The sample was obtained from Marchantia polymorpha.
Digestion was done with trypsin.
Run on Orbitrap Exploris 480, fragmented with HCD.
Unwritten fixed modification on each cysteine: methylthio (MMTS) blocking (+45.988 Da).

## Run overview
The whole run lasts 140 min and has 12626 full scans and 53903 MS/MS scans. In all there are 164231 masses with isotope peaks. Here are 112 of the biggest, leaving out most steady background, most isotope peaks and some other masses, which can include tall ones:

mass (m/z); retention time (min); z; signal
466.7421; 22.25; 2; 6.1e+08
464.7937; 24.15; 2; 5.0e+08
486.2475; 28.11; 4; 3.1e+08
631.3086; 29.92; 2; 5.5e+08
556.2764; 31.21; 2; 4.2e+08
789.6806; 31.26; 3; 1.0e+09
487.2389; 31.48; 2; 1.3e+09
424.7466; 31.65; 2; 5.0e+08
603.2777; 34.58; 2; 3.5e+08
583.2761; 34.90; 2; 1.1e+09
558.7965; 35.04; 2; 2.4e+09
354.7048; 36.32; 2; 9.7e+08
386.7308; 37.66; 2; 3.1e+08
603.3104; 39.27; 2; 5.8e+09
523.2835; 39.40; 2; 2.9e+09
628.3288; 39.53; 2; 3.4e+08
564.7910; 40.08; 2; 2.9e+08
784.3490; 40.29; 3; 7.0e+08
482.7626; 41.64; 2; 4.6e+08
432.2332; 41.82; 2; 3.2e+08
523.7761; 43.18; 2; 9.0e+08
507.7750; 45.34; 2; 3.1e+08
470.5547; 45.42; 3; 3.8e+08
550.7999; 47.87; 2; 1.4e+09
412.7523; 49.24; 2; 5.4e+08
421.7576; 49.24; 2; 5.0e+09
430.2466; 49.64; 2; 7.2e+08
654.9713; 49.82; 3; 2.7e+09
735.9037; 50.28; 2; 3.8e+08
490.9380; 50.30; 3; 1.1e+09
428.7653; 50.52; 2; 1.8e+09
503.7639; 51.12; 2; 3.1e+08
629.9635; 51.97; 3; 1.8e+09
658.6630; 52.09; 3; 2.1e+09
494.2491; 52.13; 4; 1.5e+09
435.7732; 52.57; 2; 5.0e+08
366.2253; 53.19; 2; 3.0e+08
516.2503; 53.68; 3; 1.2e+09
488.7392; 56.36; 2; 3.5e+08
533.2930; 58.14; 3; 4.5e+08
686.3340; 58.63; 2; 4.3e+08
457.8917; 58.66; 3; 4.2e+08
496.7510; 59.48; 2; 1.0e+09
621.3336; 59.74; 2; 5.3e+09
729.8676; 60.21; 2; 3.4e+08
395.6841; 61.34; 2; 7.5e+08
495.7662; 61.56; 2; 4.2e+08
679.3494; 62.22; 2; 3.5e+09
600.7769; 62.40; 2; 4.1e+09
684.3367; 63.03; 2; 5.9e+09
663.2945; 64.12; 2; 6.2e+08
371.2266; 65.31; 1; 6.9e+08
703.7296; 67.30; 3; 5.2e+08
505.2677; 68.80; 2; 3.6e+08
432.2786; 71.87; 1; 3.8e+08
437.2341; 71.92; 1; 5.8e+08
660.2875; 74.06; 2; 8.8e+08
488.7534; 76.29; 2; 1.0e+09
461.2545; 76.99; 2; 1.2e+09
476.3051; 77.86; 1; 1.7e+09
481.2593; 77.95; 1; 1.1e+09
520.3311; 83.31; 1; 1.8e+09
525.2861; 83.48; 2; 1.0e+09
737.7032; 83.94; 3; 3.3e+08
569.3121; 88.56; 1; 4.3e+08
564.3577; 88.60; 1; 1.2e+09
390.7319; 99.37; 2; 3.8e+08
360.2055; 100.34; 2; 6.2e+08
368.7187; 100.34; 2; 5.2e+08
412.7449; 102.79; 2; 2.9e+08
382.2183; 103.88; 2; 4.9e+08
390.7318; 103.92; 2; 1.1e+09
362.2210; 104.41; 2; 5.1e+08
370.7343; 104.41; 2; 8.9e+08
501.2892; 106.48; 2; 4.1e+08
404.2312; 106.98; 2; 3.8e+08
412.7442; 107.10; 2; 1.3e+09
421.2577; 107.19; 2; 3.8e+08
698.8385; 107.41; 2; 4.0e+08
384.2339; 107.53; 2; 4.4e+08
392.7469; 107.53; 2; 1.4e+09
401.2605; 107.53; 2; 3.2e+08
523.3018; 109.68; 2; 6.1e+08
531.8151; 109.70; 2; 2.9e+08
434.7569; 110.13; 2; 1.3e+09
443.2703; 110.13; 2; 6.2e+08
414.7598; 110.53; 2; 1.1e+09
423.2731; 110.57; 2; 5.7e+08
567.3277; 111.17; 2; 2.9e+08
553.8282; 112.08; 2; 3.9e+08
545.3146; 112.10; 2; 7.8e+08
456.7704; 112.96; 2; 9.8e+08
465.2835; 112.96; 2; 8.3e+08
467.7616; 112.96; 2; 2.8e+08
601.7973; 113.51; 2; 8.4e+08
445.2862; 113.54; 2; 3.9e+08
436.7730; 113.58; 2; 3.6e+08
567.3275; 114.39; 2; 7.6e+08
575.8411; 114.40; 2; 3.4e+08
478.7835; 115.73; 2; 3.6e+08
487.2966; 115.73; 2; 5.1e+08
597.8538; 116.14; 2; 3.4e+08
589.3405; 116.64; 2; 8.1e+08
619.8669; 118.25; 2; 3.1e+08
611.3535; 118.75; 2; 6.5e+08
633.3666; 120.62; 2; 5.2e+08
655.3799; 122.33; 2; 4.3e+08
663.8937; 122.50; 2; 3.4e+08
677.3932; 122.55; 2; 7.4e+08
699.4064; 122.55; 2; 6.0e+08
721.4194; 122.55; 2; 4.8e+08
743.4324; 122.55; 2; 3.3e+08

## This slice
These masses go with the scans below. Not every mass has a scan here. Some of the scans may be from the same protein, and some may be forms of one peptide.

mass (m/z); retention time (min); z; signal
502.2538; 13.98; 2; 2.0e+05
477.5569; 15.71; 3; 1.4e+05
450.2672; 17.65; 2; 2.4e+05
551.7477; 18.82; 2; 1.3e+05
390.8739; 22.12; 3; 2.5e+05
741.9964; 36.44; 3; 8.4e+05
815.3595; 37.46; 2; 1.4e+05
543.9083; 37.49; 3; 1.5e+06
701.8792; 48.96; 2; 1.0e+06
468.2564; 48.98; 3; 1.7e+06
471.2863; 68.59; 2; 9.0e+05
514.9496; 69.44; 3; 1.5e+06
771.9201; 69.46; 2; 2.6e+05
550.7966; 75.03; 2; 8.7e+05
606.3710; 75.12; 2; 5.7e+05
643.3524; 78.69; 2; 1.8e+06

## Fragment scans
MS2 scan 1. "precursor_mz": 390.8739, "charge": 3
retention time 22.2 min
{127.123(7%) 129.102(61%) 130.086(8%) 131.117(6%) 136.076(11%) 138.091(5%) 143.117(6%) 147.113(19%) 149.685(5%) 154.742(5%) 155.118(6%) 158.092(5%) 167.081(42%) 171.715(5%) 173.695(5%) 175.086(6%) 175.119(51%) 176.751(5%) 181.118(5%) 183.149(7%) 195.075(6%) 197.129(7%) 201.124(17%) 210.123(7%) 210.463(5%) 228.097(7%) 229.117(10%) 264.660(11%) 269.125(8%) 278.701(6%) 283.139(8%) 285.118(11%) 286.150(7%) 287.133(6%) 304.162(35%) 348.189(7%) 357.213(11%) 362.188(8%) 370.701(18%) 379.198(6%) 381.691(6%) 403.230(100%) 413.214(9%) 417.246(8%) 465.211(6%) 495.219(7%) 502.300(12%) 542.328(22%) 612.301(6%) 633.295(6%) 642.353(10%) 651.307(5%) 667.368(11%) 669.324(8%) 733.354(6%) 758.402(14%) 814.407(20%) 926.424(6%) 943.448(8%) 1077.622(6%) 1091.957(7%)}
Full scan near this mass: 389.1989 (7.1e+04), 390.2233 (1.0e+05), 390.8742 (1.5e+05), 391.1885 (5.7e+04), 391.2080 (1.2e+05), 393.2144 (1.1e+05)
Interpreted peaks: 158.092 [y1-NH3], 175.119 [y1], 286.150 [y2-H2O], 287.133 [y2-NH3], 304.162 [y2], 357.213 [b3], 379.198 [y7^2], 403.230 [y3], 502.300 [y4], 642.353 [y6], 651.307 [b7-H2O], 669.324 [b7], 814.407 [y8], 926.424 [y9-NH3], 943.448 [y9]
Peptide candidates: {"KVEGDGT(-h2o)VVER": "likely, 70%", "KVEGD(-h2o)GTVVER": "long shot, 15%"}

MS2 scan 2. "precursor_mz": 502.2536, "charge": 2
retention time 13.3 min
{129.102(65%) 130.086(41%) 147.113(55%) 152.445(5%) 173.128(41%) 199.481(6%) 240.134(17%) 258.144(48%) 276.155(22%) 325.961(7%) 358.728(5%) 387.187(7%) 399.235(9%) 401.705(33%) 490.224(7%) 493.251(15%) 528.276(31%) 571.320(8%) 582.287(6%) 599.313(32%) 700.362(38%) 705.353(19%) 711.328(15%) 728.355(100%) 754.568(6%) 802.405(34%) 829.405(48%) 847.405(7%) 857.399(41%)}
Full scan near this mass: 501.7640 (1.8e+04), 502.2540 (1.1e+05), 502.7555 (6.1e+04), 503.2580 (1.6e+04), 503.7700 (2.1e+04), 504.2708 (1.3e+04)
Interpreted peaks: 129.102 [y1-H2O], 130.086 [y1-NH3], 147.113 [y1], 258.144 [y2-H2O], 276.155 [y2], 387.187 [y3-H2O], 399.235 [b3], 493.251 [parent-H2O^2], 528.276 [b4], 571.320 [a5], 582.287 [b5-NH3], 599.313 [b5], 700.362 [a6], 711.328 [b6-NH3], 728.355 [b6], 829.405 [a7], 847.405 [y7], 857.399 [b7]
Peptide candidates: {"RLEEAEEK": "near certain, 99%"}

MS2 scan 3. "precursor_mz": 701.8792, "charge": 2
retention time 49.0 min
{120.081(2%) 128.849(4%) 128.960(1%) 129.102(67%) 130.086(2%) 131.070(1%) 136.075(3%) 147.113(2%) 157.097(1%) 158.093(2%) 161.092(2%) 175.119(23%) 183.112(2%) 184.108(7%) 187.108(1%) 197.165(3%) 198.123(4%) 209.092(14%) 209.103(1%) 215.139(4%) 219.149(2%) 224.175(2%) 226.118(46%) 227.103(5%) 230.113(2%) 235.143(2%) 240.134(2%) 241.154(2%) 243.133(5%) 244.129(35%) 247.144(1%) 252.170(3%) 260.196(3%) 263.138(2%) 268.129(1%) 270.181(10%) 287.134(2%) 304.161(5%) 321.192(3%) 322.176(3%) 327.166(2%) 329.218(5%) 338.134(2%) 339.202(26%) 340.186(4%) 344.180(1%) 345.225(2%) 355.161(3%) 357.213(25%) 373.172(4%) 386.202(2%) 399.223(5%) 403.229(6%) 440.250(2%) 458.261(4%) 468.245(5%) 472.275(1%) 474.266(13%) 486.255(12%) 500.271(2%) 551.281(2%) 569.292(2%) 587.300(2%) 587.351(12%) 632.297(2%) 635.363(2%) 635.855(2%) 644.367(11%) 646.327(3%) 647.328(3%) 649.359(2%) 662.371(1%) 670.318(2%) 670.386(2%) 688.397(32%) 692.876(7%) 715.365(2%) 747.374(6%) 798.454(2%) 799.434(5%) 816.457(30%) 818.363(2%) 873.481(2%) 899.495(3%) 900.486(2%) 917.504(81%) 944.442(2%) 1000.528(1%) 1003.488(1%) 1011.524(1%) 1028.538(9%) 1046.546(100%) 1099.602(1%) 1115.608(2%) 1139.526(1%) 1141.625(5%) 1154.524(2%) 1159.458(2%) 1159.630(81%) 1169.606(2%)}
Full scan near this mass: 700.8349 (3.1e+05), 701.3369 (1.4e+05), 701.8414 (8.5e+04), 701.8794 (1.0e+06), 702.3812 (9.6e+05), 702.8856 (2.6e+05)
Interpreted peaks: 158.093 [y1-NH3], 175.119 [y1], 215.139 [internal-TL], 226.118 [b2-H2O], 227.103 [b2-NH3], 230.113 [internal-TQ], 243.133 [internal-LE], 244.129 [b2], 287.134 [y2-NH3], 304.161 [y2], 329.218 [a3], 339.202 [b3-H2O], 340.186 [b3-NH3], 344.180 [internal-LET], 357.213 [b3], 386.202 [y3-NH3], 403.229 [y3], 458.261 [a4], 468.245 [b4-H2O], 472.275 [internal-KLET], 474.266 [y4], 486.255 [b4], 569.292 [b5-H2O], 587.300 [b5], 587.351 [y5], 635.363 [y11-H2O^2], 635.855 [y11-NH3^2], 644.367 [y11^2], 670.386 [y6-H2O], 688.397 [y6], 692.876 [parent-H2O^2], 715.365 [b6], 799.434 [y7-NH3], 816.457 [y7], 899.495 [y8-H2O], 917.504 [y8], 1000.528 [b9], 1028.538 [y9-H2O], 1046.546 [y9], 1099.602 [b10], 1141.625 [y10-H2O], 1159.630 [y10]
Peptide candidates: {"DKLETQTLAVER": "near certain, 99%"}

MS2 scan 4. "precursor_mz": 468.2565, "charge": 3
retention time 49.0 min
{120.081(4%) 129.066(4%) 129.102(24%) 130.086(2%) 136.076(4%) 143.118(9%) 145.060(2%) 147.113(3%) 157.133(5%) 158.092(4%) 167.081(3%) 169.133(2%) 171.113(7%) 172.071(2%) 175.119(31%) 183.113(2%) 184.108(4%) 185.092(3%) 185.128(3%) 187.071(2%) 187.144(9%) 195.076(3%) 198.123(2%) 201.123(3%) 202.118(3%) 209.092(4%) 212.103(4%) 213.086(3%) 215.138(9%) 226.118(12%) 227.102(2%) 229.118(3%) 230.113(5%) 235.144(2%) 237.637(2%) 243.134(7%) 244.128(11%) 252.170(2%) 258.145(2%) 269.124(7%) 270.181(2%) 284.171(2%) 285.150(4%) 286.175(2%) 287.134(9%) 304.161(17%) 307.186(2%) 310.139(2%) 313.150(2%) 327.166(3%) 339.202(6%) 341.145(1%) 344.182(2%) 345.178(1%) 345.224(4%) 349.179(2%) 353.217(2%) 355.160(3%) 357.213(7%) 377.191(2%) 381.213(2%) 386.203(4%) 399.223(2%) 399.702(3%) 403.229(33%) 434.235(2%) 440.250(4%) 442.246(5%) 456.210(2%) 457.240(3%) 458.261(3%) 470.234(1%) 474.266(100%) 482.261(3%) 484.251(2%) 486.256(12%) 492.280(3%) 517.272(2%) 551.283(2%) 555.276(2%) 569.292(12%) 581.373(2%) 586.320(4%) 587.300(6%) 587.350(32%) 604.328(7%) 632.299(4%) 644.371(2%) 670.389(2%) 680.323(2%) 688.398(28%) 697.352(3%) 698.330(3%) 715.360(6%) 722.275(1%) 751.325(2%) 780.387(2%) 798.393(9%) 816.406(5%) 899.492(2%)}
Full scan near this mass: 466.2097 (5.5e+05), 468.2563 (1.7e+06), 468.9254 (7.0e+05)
Same neutral mass as scan 3, in a different charge state and at about the same time. Recurring here: that scan's b6, y1, y2, y3, y4, y5, y6 and y11^2.
Interpreted peaks: 143.118 [internal-AV-CO], 157.133 [internal-LA-CO], 158.092 [y1-NH3], 171.113 [internal-AV], 175.119 [y1], 185.128 [internal-LA], 187.144 [internal-TL-CO], 201.123 [internal-VE-CO], 202.118 [y3^2], 212.103 [internal-TQ-H2O], 215.138 [internal-TL], 226.118 [b2-H2O], 227.102 [b2-NH3], 229.118 [internal-VE], 230.113 [internal-TQ], 237.637 [y4^2], 243.134 [internal-LE], 244.128 [b2], 285.150 [b5-H2O^2], 286.175 [internal-TLA], 287.134 [y2-NH3], 304.161 [y2], 339.202 [b3-H2O], 344.182 [internal-LET], 349.179 [b6-H2O^2], 357.213 [b3], 386.203 [y3-NH3], 399.702 [b7-H2O^2], 403.229 [y3], 457.240 [y4-NH3], 458.261 [a4], 474.266 [y4], 486.256 [b4], 569.292 [b5-H2O], 587.300 [b5], 587.350 [y5], 644.371 [y11^2], 670.389 [y6-H2O], 688.398 [y6], 697.352 [b6-H2O], 698.330 [b6-NH3], 715.360 [b6], 798.393 [b7-H2O], 816.406 [b7], 899.492 [y8-H2O]
Peptide candidates: {"DKLETQTLAVER": "near certain, 99%"}

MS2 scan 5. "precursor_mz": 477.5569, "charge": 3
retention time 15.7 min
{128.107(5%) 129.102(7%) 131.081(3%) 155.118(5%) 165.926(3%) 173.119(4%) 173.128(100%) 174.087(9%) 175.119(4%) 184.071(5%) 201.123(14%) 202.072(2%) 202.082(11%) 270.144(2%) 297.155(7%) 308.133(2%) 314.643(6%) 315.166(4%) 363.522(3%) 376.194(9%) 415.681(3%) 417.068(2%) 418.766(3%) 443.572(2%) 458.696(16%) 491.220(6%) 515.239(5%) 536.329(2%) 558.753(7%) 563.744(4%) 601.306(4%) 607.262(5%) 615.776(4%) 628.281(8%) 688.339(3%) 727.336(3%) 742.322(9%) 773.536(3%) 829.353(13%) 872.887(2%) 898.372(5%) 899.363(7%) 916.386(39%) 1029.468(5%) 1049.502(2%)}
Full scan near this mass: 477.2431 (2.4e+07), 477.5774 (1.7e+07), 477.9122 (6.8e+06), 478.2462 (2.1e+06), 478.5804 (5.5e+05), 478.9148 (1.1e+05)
Interpreted peaks: 173.128 [a2], 174.087 [internal-NS-CO], 175.119 [y1], 184.071 [internal-NS-H2O], 201.123 [b2], 202.082 [internal-NS], 297.155 [b3-H2O], 314.643 [y5^2], 315.166 [b3], 376.194 [y3], 458.696 [y8^2], 491.220 [y4], 515.239 [y9^2], 558.753 [y10^2], 607.262 [y11-NH3^2], 615.776 [y11^2], 628.281 [y5], 742.322 [y6], 829.353 [y7], 898.372 [y8-H2O], 899.363 [y8-NH3], 916.386 [y8], 1029.468 [y9]
Peptide candidates: {"TVNSISSNHDNSR": "near certain, 99%"}

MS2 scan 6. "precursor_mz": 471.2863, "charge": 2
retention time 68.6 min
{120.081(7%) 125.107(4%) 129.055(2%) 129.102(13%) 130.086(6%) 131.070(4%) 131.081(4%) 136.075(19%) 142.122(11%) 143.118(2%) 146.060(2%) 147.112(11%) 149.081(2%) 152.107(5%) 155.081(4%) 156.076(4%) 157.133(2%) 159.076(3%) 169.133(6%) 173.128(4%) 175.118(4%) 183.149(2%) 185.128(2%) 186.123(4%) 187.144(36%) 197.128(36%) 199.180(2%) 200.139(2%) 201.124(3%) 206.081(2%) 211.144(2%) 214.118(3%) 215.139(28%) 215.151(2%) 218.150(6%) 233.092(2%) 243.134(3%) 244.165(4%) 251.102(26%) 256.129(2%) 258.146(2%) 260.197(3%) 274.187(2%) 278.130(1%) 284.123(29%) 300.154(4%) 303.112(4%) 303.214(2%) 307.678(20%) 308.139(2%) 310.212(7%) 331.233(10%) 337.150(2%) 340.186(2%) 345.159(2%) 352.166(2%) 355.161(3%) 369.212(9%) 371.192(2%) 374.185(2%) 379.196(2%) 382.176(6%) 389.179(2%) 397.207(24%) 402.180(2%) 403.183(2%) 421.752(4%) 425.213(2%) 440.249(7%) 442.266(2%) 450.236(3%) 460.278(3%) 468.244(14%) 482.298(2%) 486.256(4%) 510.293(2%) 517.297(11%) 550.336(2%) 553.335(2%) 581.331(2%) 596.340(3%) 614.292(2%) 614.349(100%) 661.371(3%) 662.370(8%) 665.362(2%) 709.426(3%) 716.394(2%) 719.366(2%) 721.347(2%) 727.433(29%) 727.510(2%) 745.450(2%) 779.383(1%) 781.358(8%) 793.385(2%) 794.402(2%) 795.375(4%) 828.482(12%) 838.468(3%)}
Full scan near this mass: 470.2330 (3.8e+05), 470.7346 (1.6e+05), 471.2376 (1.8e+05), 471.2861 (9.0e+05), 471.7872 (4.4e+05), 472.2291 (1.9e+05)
Interpreted peaks: 129.102 [y1-H2O], 130.086 [y1-NH3], 147.112 [y1], 155.081 [internal-PG], 157.133 [internal-LA-CO], 183.149 [internal-LP-CO], 185.128 [internal-LA], 187.144 [a2], 197.128 [b2-H2O], 200.139 [y2-H2O], 201.124 [y2-NH3], 211.144 [internal-LP], 215.139 [b2], 218.150 [y2], 243.134 [internal-EL], 284.123 [internal-PGE], 300.154 [internal-GEL], 307.678 [y6^2], 310.212 [b3-H2O], 331.233 [y3], 369.212 [internal-TLPG], 371.192 [internal-GELA], 397.207 [internal-LPGE], 442.266 [y4-H2O], 460.278 [y4], 468.244 [internal-PGELA], 482.298 [b5], 517.297 [y5], 596.340 [y6-H2O], 614.349 [y6], 709.426 [y7-H2O], 727.433 [y7], 828.482 [y8]
Peptide candidates: {"LTLPGELAK": "near certain, 99%"}

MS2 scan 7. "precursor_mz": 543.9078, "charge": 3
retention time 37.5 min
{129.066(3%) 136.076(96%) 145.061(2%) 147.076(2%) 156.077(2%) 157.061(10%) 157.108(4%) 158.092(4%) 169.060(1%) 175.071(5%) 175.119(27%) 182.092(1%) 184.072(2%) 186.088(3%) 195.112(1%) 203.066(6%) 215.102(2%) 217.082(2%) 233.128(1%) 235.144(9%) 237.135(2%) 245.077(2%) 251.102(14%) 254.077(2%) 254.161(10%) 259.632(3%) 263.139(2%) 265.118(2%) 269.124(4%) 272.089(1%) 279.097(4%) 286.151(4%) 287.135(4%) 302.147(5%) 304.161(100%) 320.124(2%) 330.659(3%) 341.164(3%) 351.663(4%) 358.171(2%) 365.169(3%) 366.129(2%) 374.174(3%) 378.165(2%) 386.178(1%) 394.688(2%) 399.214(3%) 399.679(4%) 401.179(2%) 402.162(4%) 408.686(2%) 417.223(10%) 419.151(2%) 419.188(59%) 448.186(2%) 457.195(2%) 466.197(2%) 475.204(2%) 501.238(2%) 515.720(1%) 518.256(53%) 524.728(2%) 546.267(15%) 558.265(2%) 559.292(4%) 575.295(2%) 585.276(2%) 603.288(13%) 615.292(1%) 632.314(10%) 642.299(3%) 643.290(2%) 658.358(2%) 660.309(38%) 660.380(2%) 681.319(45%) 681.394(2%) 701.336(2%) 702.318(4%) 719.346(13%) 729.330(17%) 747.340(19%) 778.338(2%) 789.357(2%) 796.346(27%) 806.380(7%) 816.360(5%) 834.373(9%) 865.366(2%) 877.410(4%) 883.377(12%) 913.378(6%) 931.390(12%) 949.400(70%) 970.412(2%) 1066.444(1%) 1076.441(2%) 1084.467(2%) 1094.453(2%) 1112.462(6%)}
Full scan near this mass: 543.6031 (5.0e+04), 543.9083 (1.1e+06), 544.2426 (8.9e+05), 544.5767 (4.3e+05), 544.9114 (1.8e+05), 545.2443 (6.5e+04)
Interpreted peaks: 136.076 [immonium Y], 145.061 [internal-GS], 147.076 [internal-SS-CO], 157.061 [internal-SS-H2O], 157.108 [y1-H2O], 158.092 [y1-NH3], 175.071 [internal-SS], 175.119 [y1], 203.066 [internal-SD], 215.102 [internal-VD], 217.082 [internal-DE-CO], 235.144 [internal-YV-CO], 237.135 [b2-NH3], 245.077 [internal-DE], 251.102 [internal-DY-CO], 254.161 [b2], 259.632 [y4^2], 263.139 [internal-YV], 279.097 [internal-DY], 286.151 [y2-H2O], 287.135 [y2-NH3], 302.147 [b5^2], 304.161 [y2], 330.659 [b6^2], 341.164 [y5^2], 365.169 [b7-H2O^2], 366.129 [internal-SDY], 374.174 [b7^2], 378.165 [internal-DYV], 399.214 [b3-H2O], 401.179 [y3-H2O], 402.162 [y3-NH3], 408.686 [b8-H2O^2], 417.223 [b3], 419.188 [y3], 466.197 [b9-H2O^2], 475.204 [b9^2], 518.256 [y4], 546.267 [b4], 575.295 [a5], 585.276 [b5-H2O], 603.288 [b5], 632.314 [a6], 642.299 [b6-H2O], 660.309 [b6], 681.319 [y5], 719.346 [a7], 729.330 [b7-H2O], 747.340 [b7], 778.338 [y6-H2O], 796.346 [y6], 806.380 [a8], 816.360 [b8-H2O], 834.373 [b8], 865.366 [y7-H2O], 883.377 [y7], 931.390 [b9-H2O], 949.400 [b9], 970.412 [y8], 1066.444 [y10-H2O], 1084.467 [a10], 1094.453 [b10-H2O], 1112.462 [b10]
Peptide candidates: {"RPYEGGSSDYVDER": "near certain, 99%"}

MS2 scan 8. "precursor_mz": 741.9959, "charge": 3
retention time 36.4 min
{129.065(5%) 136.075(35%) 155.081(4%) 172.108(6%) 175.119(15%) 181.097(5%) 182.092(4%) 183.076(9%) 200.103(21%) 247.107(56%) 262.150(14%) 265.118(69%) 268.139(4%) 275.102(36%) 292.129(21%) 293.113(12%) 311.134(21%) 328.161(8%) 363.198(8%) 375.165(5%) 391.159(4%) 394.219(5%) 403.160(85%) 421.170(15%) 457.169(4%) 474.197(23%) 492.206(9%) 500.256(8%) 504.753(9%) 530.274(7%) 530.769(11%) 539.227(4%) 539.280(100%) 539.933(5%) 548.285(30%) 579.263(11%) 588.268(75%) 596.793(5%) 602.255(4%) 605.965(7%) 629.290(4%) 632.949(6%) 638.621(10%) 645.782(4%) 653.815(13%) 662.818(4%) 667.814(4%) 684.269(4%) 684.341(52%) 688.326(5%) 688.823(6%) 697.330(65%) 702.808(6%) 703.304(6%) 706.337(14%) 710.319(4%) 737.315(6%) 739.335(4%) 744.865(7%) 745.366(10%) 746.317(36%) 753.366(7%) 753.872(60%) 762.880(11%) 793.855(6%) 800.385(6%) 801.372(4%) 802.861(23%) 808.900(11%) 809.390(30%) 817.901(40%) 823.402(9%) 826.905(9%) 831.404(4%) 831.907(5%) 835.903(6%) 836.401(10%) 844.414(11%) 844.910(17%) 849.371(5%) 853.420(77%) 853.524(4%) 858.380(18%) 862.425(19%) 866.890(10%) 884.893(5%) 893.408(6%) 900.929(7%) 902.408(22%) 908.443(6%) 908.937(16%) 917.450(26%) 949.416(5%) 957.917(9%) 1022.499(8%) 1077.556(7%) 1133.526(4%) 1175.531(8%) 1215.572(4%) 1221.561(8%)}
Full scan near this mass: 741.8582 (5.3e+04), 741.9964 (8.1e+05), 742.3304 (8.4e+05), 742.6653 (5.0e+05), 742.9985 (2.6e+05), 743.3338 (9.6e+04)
Interpreted peaks: 136.075 [immonium Y], 172.108 [internal-QA-CO], 175.119 [y1], 200.103 [internal-QA], 262.150 [y2], 265.118 [a2], 275.102 [b2-H2O], 292.129 [internal-YQ], 293.113 [b2], 328.161 [internal-QAQ], 363.198 [y3], 403.160 [b3-H2O], 421.170 [b3], 474.197 [b4-H2O], 492.206 [b4], 500.256 [y4], 539.280 [y10-H3PO4^2], 579.263 [y10-H2O^2], 588.268 [y10^2], 596.793 [y11-H3PO4^2], 602.255 [b5-H2O], 645.782 [y11^2], 653.815 [y12-H3PO4^2], 684.341 [y6], 697.330 [y13-H3PO4^2], 702.808 [y12^2], 703.304 [y12^2 13C], 737.315 [y13-H2O^2], 746.317 [y13^2], 753.366 [y7-H3PO4], 753.872 [y14-H3PO4^2], 793.855 [y14-H2O^2], 802.861 [y14^2], 817.901 [y15-H3PO4^2], 853.420 [y16-H3PO4^2], 858.380 [y15-NH3^2], 866.890 [y15^2], 893.408 [y16-H2O^2], 902.408 [y16^2], 917.450 [y17-H3PO4^2], 957.917 [y17-NH3^2], 1077.556 [y10-H3PO4], 1175.531 [y10]
Peptide candidates: {"EYQAQLSNDPARS(ph)PSHTSR": "near certain, 98%"}

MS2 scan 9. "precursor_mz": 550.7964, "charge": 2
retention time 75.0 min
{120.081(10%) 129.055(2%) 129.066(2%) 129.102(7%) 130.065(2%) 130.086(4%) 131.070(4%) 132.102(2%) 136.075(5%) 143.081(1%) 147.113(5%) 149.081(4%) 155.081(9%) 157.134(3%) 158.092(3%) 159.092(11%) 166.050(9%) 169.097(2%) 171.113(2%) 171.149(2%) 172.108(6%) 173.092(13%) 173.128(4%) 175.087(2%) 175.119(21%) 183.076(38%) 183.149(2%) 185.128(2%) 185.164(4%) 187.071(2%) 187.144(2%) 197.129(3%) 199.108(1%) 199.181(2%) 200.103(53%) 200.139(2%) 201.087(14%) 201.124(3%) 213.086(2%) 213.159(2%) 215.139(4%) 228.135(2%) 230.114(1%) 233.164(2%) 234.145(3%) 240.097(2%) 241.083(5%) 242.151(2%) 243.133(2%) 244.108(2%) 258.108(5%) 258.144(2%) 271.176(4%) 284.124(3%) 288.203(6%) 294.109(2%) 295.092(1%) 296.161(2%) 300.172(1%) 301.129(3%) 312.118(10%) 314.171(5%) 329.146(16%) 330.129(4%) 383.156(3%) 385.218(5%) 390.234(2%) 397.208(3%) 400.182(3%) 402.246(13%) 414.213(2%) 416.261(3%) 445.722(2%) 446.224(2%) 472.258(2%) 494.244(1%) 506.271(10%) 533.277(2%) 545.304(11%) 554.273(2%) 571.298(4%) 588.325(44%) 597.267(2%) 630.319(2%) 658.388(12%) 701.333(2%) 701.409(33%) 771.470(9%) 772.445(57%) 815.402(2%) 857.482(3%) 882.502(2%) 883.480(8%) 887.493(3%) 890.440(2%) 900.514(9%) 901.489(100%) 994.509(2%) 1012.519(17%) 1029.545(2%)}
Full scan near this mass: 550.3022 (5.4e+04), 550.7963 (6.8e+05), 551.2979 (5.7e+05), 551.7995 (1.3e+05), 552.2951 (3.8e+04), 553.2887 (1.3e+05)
Interpreted peaks: 157.134 [internal-AL-CO], 158.092 [y1-NH3], 159.092 [immonium W], 172.108 [a2], 173.092 [internal-EA-CO], 175.119 [y1], 183.076 [b2-NH3], 185.128 [internal-AL], 200.103 [b2], 200.139 [internal-NI-CO], 201.087 [internal-EA], 228.135 [internal-NI], 230.114 [internal-QE-CO], 240.097 [internal-QE-H2O], 258.108 [internal-QE], 271.176 [y2-NH3], 288.203 [y2], 296.161 [internal-EAL-H2O], 300.172 [internal-LW], 301.129 [internal-WN], 312.118 [b3-NH3], 314.171 [internal-EAL], 329.146 [b3], 383.156 [b4-NH3], 385.218 [y3-NH3], 400.182 [b4], 402.246 [y3], 414.213 [internal-LWN], 506.271 [y8-H2O^2], 571.298 [y4-NH3], 588.325 [y4], 701.409 [y5], 772.445 [y6], 883.480 [y7-H2O], 901.489 [y7], 1012.519 [y8-NH3], 1029.545 [y8]
Peptide candidates: {"AQEALWNIR": "near certain, 99%"}

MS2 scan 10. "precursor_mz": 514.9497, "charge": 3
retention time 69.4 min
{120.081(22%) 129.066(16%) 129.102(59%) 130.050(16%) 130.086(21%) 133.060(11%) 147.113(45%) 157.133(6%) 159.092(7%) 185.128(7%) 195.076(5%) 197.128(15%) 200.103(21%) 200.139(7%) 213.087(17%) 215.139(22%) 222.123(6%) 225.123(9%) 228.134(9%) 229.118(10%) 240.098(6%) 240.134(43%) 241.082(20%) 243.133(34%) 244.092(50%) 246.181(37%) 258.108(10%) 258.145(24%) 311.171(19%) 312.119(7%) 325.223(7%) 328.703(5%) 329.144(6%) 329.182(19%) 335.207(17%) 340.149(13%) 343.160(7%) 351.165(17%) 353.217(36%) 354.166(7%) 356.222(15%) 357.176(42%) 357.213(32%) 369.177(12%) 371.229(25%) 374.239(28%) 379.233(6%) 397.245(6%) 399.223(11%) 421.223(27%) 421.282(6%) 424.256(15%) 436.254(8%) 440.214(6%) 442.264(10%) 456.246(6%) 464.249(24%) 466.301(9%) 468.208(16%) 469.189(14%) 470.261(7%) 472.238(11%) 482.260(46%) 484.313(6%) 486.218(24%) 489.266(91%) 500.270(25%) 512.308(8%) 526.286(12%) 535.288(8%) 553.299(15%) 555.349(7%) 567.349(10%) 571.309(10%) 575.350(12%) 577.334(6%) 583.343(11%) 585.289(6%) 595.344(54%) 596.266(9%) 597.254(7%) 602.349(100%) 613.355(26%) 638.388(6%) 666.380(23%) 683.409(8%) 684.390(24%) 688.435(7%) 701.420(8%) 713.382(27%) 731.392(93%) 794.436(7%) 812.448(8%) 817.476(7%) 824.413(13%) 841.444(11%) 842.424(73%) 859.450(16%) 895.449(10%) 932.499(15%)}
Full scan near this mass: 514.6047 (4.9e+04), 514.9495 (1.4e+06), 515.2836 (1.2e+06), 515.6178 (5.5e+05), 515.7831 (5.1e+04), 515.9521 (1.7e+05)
Interpreted peaks: 129.102 [y1-H2O], 130.086 [y1-NH3], 147.113 [y1], 157.133 [internal-LA-CO], 185.128 [internal-LA], 200.103 [internal-AQ], 200.139 [internal-QV-CO], 215.139 [internal-IE-CO], 225.123 [internal-IE-H2O], 228.134 [internal-QV], 229.118 [internal-LD], 240.098 [internal-QE-H2O], 240.134 [b2-H2O], 243.133 [internal-IE], 244.092 [internal-DQ], 246.181 [y2], 258.108 [internal-QE], 258.145 [b2], 329.144 [internal-AQE], 343.160 [internal-DQV], 353.217 [b3-H2O], 357.176 [internal-LDQ], 357.213 [y3-NH3], 371.229 [b3], 374.239 [y3], 421.223 [y7-H2O^2], 456.246 [internal-LDQV], 472.238 [y4-NH3], 482.260 [b4-H2O], 484.313 [internal-KIEL], 486.218 [internal-QELD], 489.266 [y4], 500.270 [b4], 595.344 [b5-H2O], 602.349 [y5], 613.355 [b5], 666.380 [b6-H2O], 684.390 [b6], 713.382 [y6-H2O], 731.392 [y6], 794.436 [b7-H2O], 812.448 [b7], 841.444 [y7-H2O], 842.424 [y7-NH3], 859.450 [y7]
Peptide candidates: {"EKIELAQELDQVK": "near certain, 99%"}

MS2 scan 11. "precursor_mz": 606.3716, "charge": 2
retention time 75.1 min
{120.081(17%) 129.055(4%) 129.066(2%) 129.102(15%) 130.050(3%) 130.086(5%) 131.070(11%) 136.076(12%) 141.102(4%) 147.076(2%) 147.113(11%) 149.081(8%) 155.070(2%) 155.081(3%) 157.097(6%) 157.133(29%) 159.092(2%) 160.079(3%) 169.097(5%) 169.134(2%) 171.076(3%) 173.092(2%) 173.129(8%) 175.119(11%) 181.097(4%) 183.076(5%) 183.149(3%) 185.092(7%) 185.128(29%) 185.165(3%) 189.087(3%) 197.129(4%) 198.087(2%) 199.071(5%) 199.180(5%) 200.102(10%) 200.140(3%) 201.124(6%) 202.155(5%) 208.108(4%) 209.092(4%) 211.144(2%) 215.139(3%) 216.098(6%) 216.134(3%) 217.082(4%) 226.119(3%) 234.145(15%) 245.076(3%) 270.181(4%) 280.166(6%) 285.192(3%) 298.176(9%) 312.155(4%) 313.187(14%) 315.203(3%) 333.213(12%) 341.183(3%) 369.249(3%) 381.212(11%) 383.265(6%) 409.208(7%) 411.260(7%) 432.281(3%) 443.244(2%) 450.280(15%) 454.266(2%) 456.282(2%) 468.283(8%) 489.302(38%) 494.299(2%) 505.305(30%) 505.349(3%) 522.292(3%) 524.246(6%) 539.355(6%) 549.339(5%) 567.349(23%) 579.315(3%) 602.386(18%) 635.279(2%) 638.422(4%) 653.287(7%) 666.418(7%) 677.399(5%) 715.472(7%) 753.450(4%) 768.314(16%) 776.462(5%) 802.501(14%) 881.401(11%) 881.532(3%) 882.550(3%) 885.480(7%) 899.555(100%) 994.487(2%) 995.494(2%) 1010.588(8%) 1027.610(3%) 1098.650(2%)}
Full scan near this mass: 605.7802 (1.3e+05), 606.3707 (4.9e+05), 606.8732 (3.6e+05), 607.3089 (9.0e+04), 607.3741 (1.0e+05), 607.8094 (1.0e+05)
Interpreted peaks: 129.102 [y1-H2O], 130.086 [y1-NH3], 147.113 [y1], 157.097 [internal-GV], 157.133 [a2], 173.129 [internal-SL-CO], 185.092 [internal-PS], 185.128 [b2], 200.102 [internal-AQ], 201.124 [internal-SL], 216.134 [y2-H2O], 226.119 [internal-QP], 234.145 [y2], 270.181 [internal-IGV], 280.166 [internal-PSL-H2O], 285.192 [a3], 298.176 [internal-PSL], 313.187 [b3], 315.203 [y3-H2O], 333.213 [y3], 369.249 [internal-IGVV], 383.265 [internal-LIGV], 411.260 [internal-PSLI], 432.281 [y4], 450.280 [y9^2], 468.283 [internal-PSLIG], 489.302 [y5], 505.305 [y10-H2O^2], 567.349 [internal-PSLIGV], 602.386 [y6], 715.472 [y7], 802.501 [y8], 899.555 [y9], 1010.588 [y10-NH3], 1027.610 [y10], 1098.650 [y11]
Peptide candidates: {"LAQPSLIGVVSK": "near certain, 99%"}

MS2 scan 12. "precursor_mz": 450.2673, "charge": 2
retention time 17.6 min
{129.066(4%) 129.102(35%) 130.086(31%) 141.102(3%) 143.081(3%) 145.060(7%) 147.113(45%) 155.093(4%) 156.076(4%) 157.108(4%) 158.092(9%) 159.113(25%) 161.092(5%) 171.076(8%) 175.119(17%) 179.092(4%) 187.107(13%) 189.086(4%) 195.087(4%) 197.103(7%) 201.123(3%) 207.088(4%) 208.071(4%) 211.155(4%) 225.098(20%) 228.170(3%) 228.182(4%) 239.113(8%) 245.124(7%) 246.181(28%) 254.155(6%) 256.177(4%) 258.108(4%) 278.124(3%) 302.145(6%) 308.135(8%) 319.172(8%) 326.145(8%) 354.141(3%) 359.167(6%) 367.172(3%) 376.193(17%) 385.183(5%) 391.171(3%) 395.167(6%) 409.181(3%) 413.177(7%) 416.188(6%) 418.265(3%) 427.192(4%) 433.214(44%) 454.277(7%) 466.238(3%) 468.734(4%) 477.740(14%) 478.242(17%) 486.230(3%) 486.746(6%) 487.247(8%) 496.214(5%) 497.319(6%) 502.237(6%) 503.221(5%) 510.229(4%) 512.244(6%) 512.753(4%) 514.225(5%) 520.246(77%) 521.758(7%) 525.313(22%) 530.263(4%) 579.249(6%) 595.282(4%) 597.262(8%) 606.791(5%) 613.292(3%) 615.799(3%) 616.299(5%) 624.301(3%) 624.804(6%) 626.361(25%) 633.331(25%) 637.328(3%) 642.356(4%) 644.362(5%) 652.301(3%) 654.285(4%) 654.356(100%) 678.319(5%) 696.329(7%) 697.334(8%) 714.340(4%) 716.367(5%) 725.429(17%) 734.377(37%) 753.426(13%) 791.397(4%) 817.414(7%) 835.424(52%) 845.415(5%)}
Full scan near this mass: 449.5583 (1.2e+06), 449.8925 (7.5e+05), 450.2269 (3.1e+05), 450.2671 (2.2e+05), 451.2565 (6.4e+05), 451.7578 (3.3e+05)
Interpreted peaks: 129.102 [y1-H2O], 130.086 [y1-NH3], 147.113 [y1], 228.170 [y2-H2O], 228.182 [a2], 246.181 [y2], 254.155 [b5-H2O^2], 256.177 [b2], 319.172 [b6-NH3^2], 454.277 [b4], 497.319 [a5], 525.313 [b5], 626.361 [a6], 637.328 [b6-NH3], 644.362 [y6], 654.356 [b6], 725.429 [a7], 753.426 [b7]
Peptide candidates: {"RVPTAEVK": "very likely, 95%"}

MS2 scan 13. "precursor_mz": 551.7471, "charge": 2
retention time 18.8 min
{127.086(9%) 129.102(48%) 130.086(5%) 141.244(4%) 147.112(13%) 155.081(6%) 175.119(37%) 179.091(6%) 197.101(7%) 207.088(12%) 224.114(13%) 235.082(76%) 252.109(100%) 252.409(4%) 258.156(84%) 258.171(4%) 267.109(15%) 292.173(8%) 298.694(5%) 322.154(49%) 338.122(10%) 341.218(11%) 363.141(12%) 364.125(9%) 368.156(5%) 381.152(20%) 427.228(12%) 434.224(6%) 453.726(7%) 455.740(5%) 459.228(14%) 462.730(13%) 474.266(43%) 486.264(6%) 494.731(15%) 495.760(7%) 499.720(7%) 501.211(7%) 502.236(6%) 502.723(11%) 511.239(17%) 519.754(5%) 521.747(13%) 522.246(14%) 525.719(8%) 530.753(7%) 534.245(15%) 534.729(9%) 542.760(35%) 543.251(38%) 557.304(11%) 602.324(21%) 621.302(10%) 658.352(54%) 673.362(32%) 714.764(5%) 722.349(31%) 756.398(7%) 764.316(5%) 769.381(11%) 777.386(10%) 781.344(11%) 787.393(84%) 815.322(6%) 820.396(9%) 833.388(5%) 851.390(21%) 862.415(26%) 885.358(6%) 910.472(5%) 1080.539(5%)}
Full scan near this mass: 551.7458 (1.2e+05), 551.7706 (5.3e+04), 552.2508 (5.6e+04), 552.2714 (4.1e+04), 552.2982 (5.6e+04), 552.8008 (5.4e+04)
Interpreted peaks: 175.119 [y1], 224.114 [a2], 235.082 [b2-NH3], 252.109 [b2], 258.156 [y2-CH4SO], 322.154 [y2], 363.141 [b3-H2O], 364.125 [b3-NH3], 368.156 [internal-HET], 381.152 [b3], 462.730 [y8-CH4SO^2], 486.264 [y4-CH4SO], 494.731 [y8^2], 519.754 [parent-CH4SO^2], 557.304 [y5-CH4SO], 621.302 [y5], 658.352 [y6-CH4SO], 722.349 [y6], 764.316 [b7-NH3], 781.344 [b7], 787.393 [y7-CH4SO], 833.388 [y7-H2O], 851.390 [y7]
Peptide candidates: {"NHETALDM(ox)R": "near certain, 99%"}

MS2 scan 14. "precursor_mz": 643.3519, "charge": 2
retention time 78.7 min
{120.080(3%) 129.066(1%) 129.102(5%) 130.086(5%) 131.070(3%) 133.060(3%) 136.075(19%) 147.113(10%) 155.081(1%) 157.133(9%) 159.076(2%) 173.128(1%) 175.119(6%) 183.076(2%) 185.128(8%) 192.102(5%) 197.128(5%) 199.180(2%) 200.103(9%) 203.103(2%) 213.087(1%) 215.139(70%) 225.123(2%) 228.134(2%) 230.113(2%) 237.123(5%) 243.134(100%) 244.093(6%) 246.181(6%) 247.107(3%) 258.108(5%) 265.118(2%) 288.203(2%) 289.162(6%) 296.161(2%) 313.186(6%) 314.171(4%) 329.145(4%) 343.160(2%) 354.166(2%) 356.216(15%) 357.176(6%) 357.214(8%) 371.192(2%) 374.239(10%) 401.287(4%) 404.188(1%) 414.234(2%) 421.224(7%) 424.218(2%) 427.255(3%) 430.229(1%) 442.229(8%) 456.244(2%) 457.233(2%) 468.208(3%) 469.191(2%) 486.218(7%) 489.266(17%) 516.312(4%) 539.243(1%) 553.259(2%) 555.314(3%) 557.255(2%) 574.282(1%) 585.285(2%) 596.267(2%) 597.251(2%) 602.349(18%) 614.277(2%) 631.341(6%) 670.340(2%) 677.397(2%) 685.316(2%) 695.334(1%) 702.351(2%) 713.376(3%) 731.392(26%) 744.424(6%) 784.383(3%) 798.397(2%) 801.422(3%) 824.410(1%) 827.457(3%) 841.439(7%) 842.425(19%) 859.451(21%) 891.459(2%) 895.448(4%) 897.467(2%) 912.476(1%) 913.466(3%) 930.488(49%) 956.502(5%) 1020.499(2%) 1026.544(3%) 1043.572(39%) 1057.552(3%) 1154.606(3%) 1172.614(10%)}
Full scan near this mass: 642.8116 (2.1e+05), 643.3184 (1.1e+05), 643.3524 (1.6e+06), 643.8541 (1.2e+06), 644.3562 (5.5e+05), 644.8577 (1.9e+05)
Against scan 10, this peptide measures about 257.14 Da lighter. Shared peaks include that scan's y1, y2, y3, y4, y5, y6 and y7. Moved by the same mass: that scan's b4 to 243.134 (b2 here), b5 to 356.216 (b3 here), b6 to 427.255 (b4 here), b7 to 555.314 (b5 here).
Interpreted peaks: 129.102 [y1-H2O], 130.086 [y1-NH3], 147.113 [y1], 157.133 [internal-LA-CO], 185.128 [internal-LA], 200.103 [internal-AQ], 215.139 [a2], 225.123 [b2-H2O], 228.134 [internal-QV], 230.113 [internal-QE-CO], 243.134 [b2], 244.093 [internal-DQ], 246.181 [y2], 258.108 [internal-QE], 296.161 [internal-ELA-H2O], 313.186 [internal-LAQ], 314.171 [internal-ELA], 329.145 [internal-AQE], 343.160 [internal-DQV], 356.216 [b3], 357.176 [internal-LDQ], 357.214 [y3-NH3], 371.192 [internal-QEL], 374.239 [y3], 421.224 [y7-H2O^2], 427.255 [b4], 430.229 [y7^2], 442.229 [internal-ELAQ], 456.244 [internal-LDQV], 457.233 [y8-NH3^2], 486.218 [internal-QELD], 489.266 [y4], 555.314 [b5], 602.349 [y5], 713.376 [y6-H2O], 731.392 [y6], 841.439 [y7-H2O], 842.425 [y7-NH3], 859.451 [y7], 913.466 [y8-NH3], 930.488 [y8], 1026.544 [y9-NH3], 1043.572 [y9], 1154.606 [y10-H2O], 1172.614 [y10]
Peptide candidates: {"IELAQELDQVK": "near certain, 99%"}

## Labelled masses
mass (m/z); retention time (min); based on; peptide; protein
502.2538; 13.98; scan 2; RLEEAEEK; GB1/RHD3-type G domain-containing protein (A0AAF6BDQ5)
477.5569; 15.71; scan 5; TVNSISSNHDNSR; non-specific serine/threonine protein kinase (A0AAF6AWE2)
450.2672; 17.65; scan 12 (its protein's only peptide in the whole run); RVPTAEVK; Threonylcarbamoyladenosine tRNA methylthiotransferase (A0AAF6AVA4) (rests on one peptide)
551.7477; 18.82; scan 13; NHETALDM(ox)R; GB1/RHD3-type G domain-containing protein (A0AAF6BDQ5)
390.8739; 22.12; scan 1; KVEGDGT(-h2o)VVER (site uncertain); Uncharacterized protein (A0A176VIS7)
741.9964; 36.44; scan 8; EYQAQLSNDPARS(ph)PSHTSR; non-specific serine/threonine protein kinase (A0AAF6AWE2)
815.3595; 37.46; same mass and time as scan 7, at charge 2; RPYEGGSSDYVDER; Uncharacterized protein (A0A176VIS7)
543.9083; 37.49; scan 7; RPYEGGSSDYVDER; Uncharacterized protein (A0A176VIS7)
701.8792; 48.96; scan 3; DKLETQTLAVER; GB1/RHD3-type G domain-containing protein (A0AAF6BDQ5)
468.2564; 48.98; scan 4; DKLETQTLAVER; GB1/RHD3-type G domain-containing protein (A0AAF6BDQ5)
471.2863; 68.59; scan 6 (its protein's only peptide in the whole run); LTLPGELAK; Core Histone H2A/H2B/H3 domain-containing protein (A0A176WFL0) (rests on one peptide)
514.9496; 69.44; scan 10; EKIELAQELDQVK; GB1/RHD3-type G domain-containing protein (A0AAF6BDQ5)
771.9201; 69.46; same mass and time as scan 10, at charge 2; EKIELAQELDQVK; GB1/RHD3-type G domain-containing protein (A0AAF6BDQ5)
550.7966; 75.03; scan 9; AQEALWNIR; non-specific serine/threonine protein kinase (A0AAF6AWE2)
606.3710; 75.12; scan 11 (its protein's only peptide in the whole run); LAQPSLIGVVSK; Uncharacterized protein (A0AAF6B381) (rests on one peptide)
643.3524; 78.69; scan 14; IELAQELDQVK; GB1/RHD3-type G domain-containing protein (A0AAF6BDQ5)

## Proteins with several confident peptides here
- Scans 1 and 7: 2 peptides of Uncharacterized protein (AXG93_203s1140, A0A176VIS7). These scans cover residues 224-234 and 298-311 of its 315 residues.
- Scans 2, 3, 4, 10, 13 and 14: 5 peptides of GB1/RHD3-type G domain-containing protein (Mp_5g01230, A0AAF6BDQ5). These scans cover residues 799-806, 834-845, 862-874 and 960-968 of its 1095 residues.
- Scans 5, 8 and 9: 3 peptides of non-specific serine/threonine protein kinase (Mp_3g01680, A0AAF6AWE2). These scans cover residues 205-217, 530-538 and 540-558 of its 609 residues.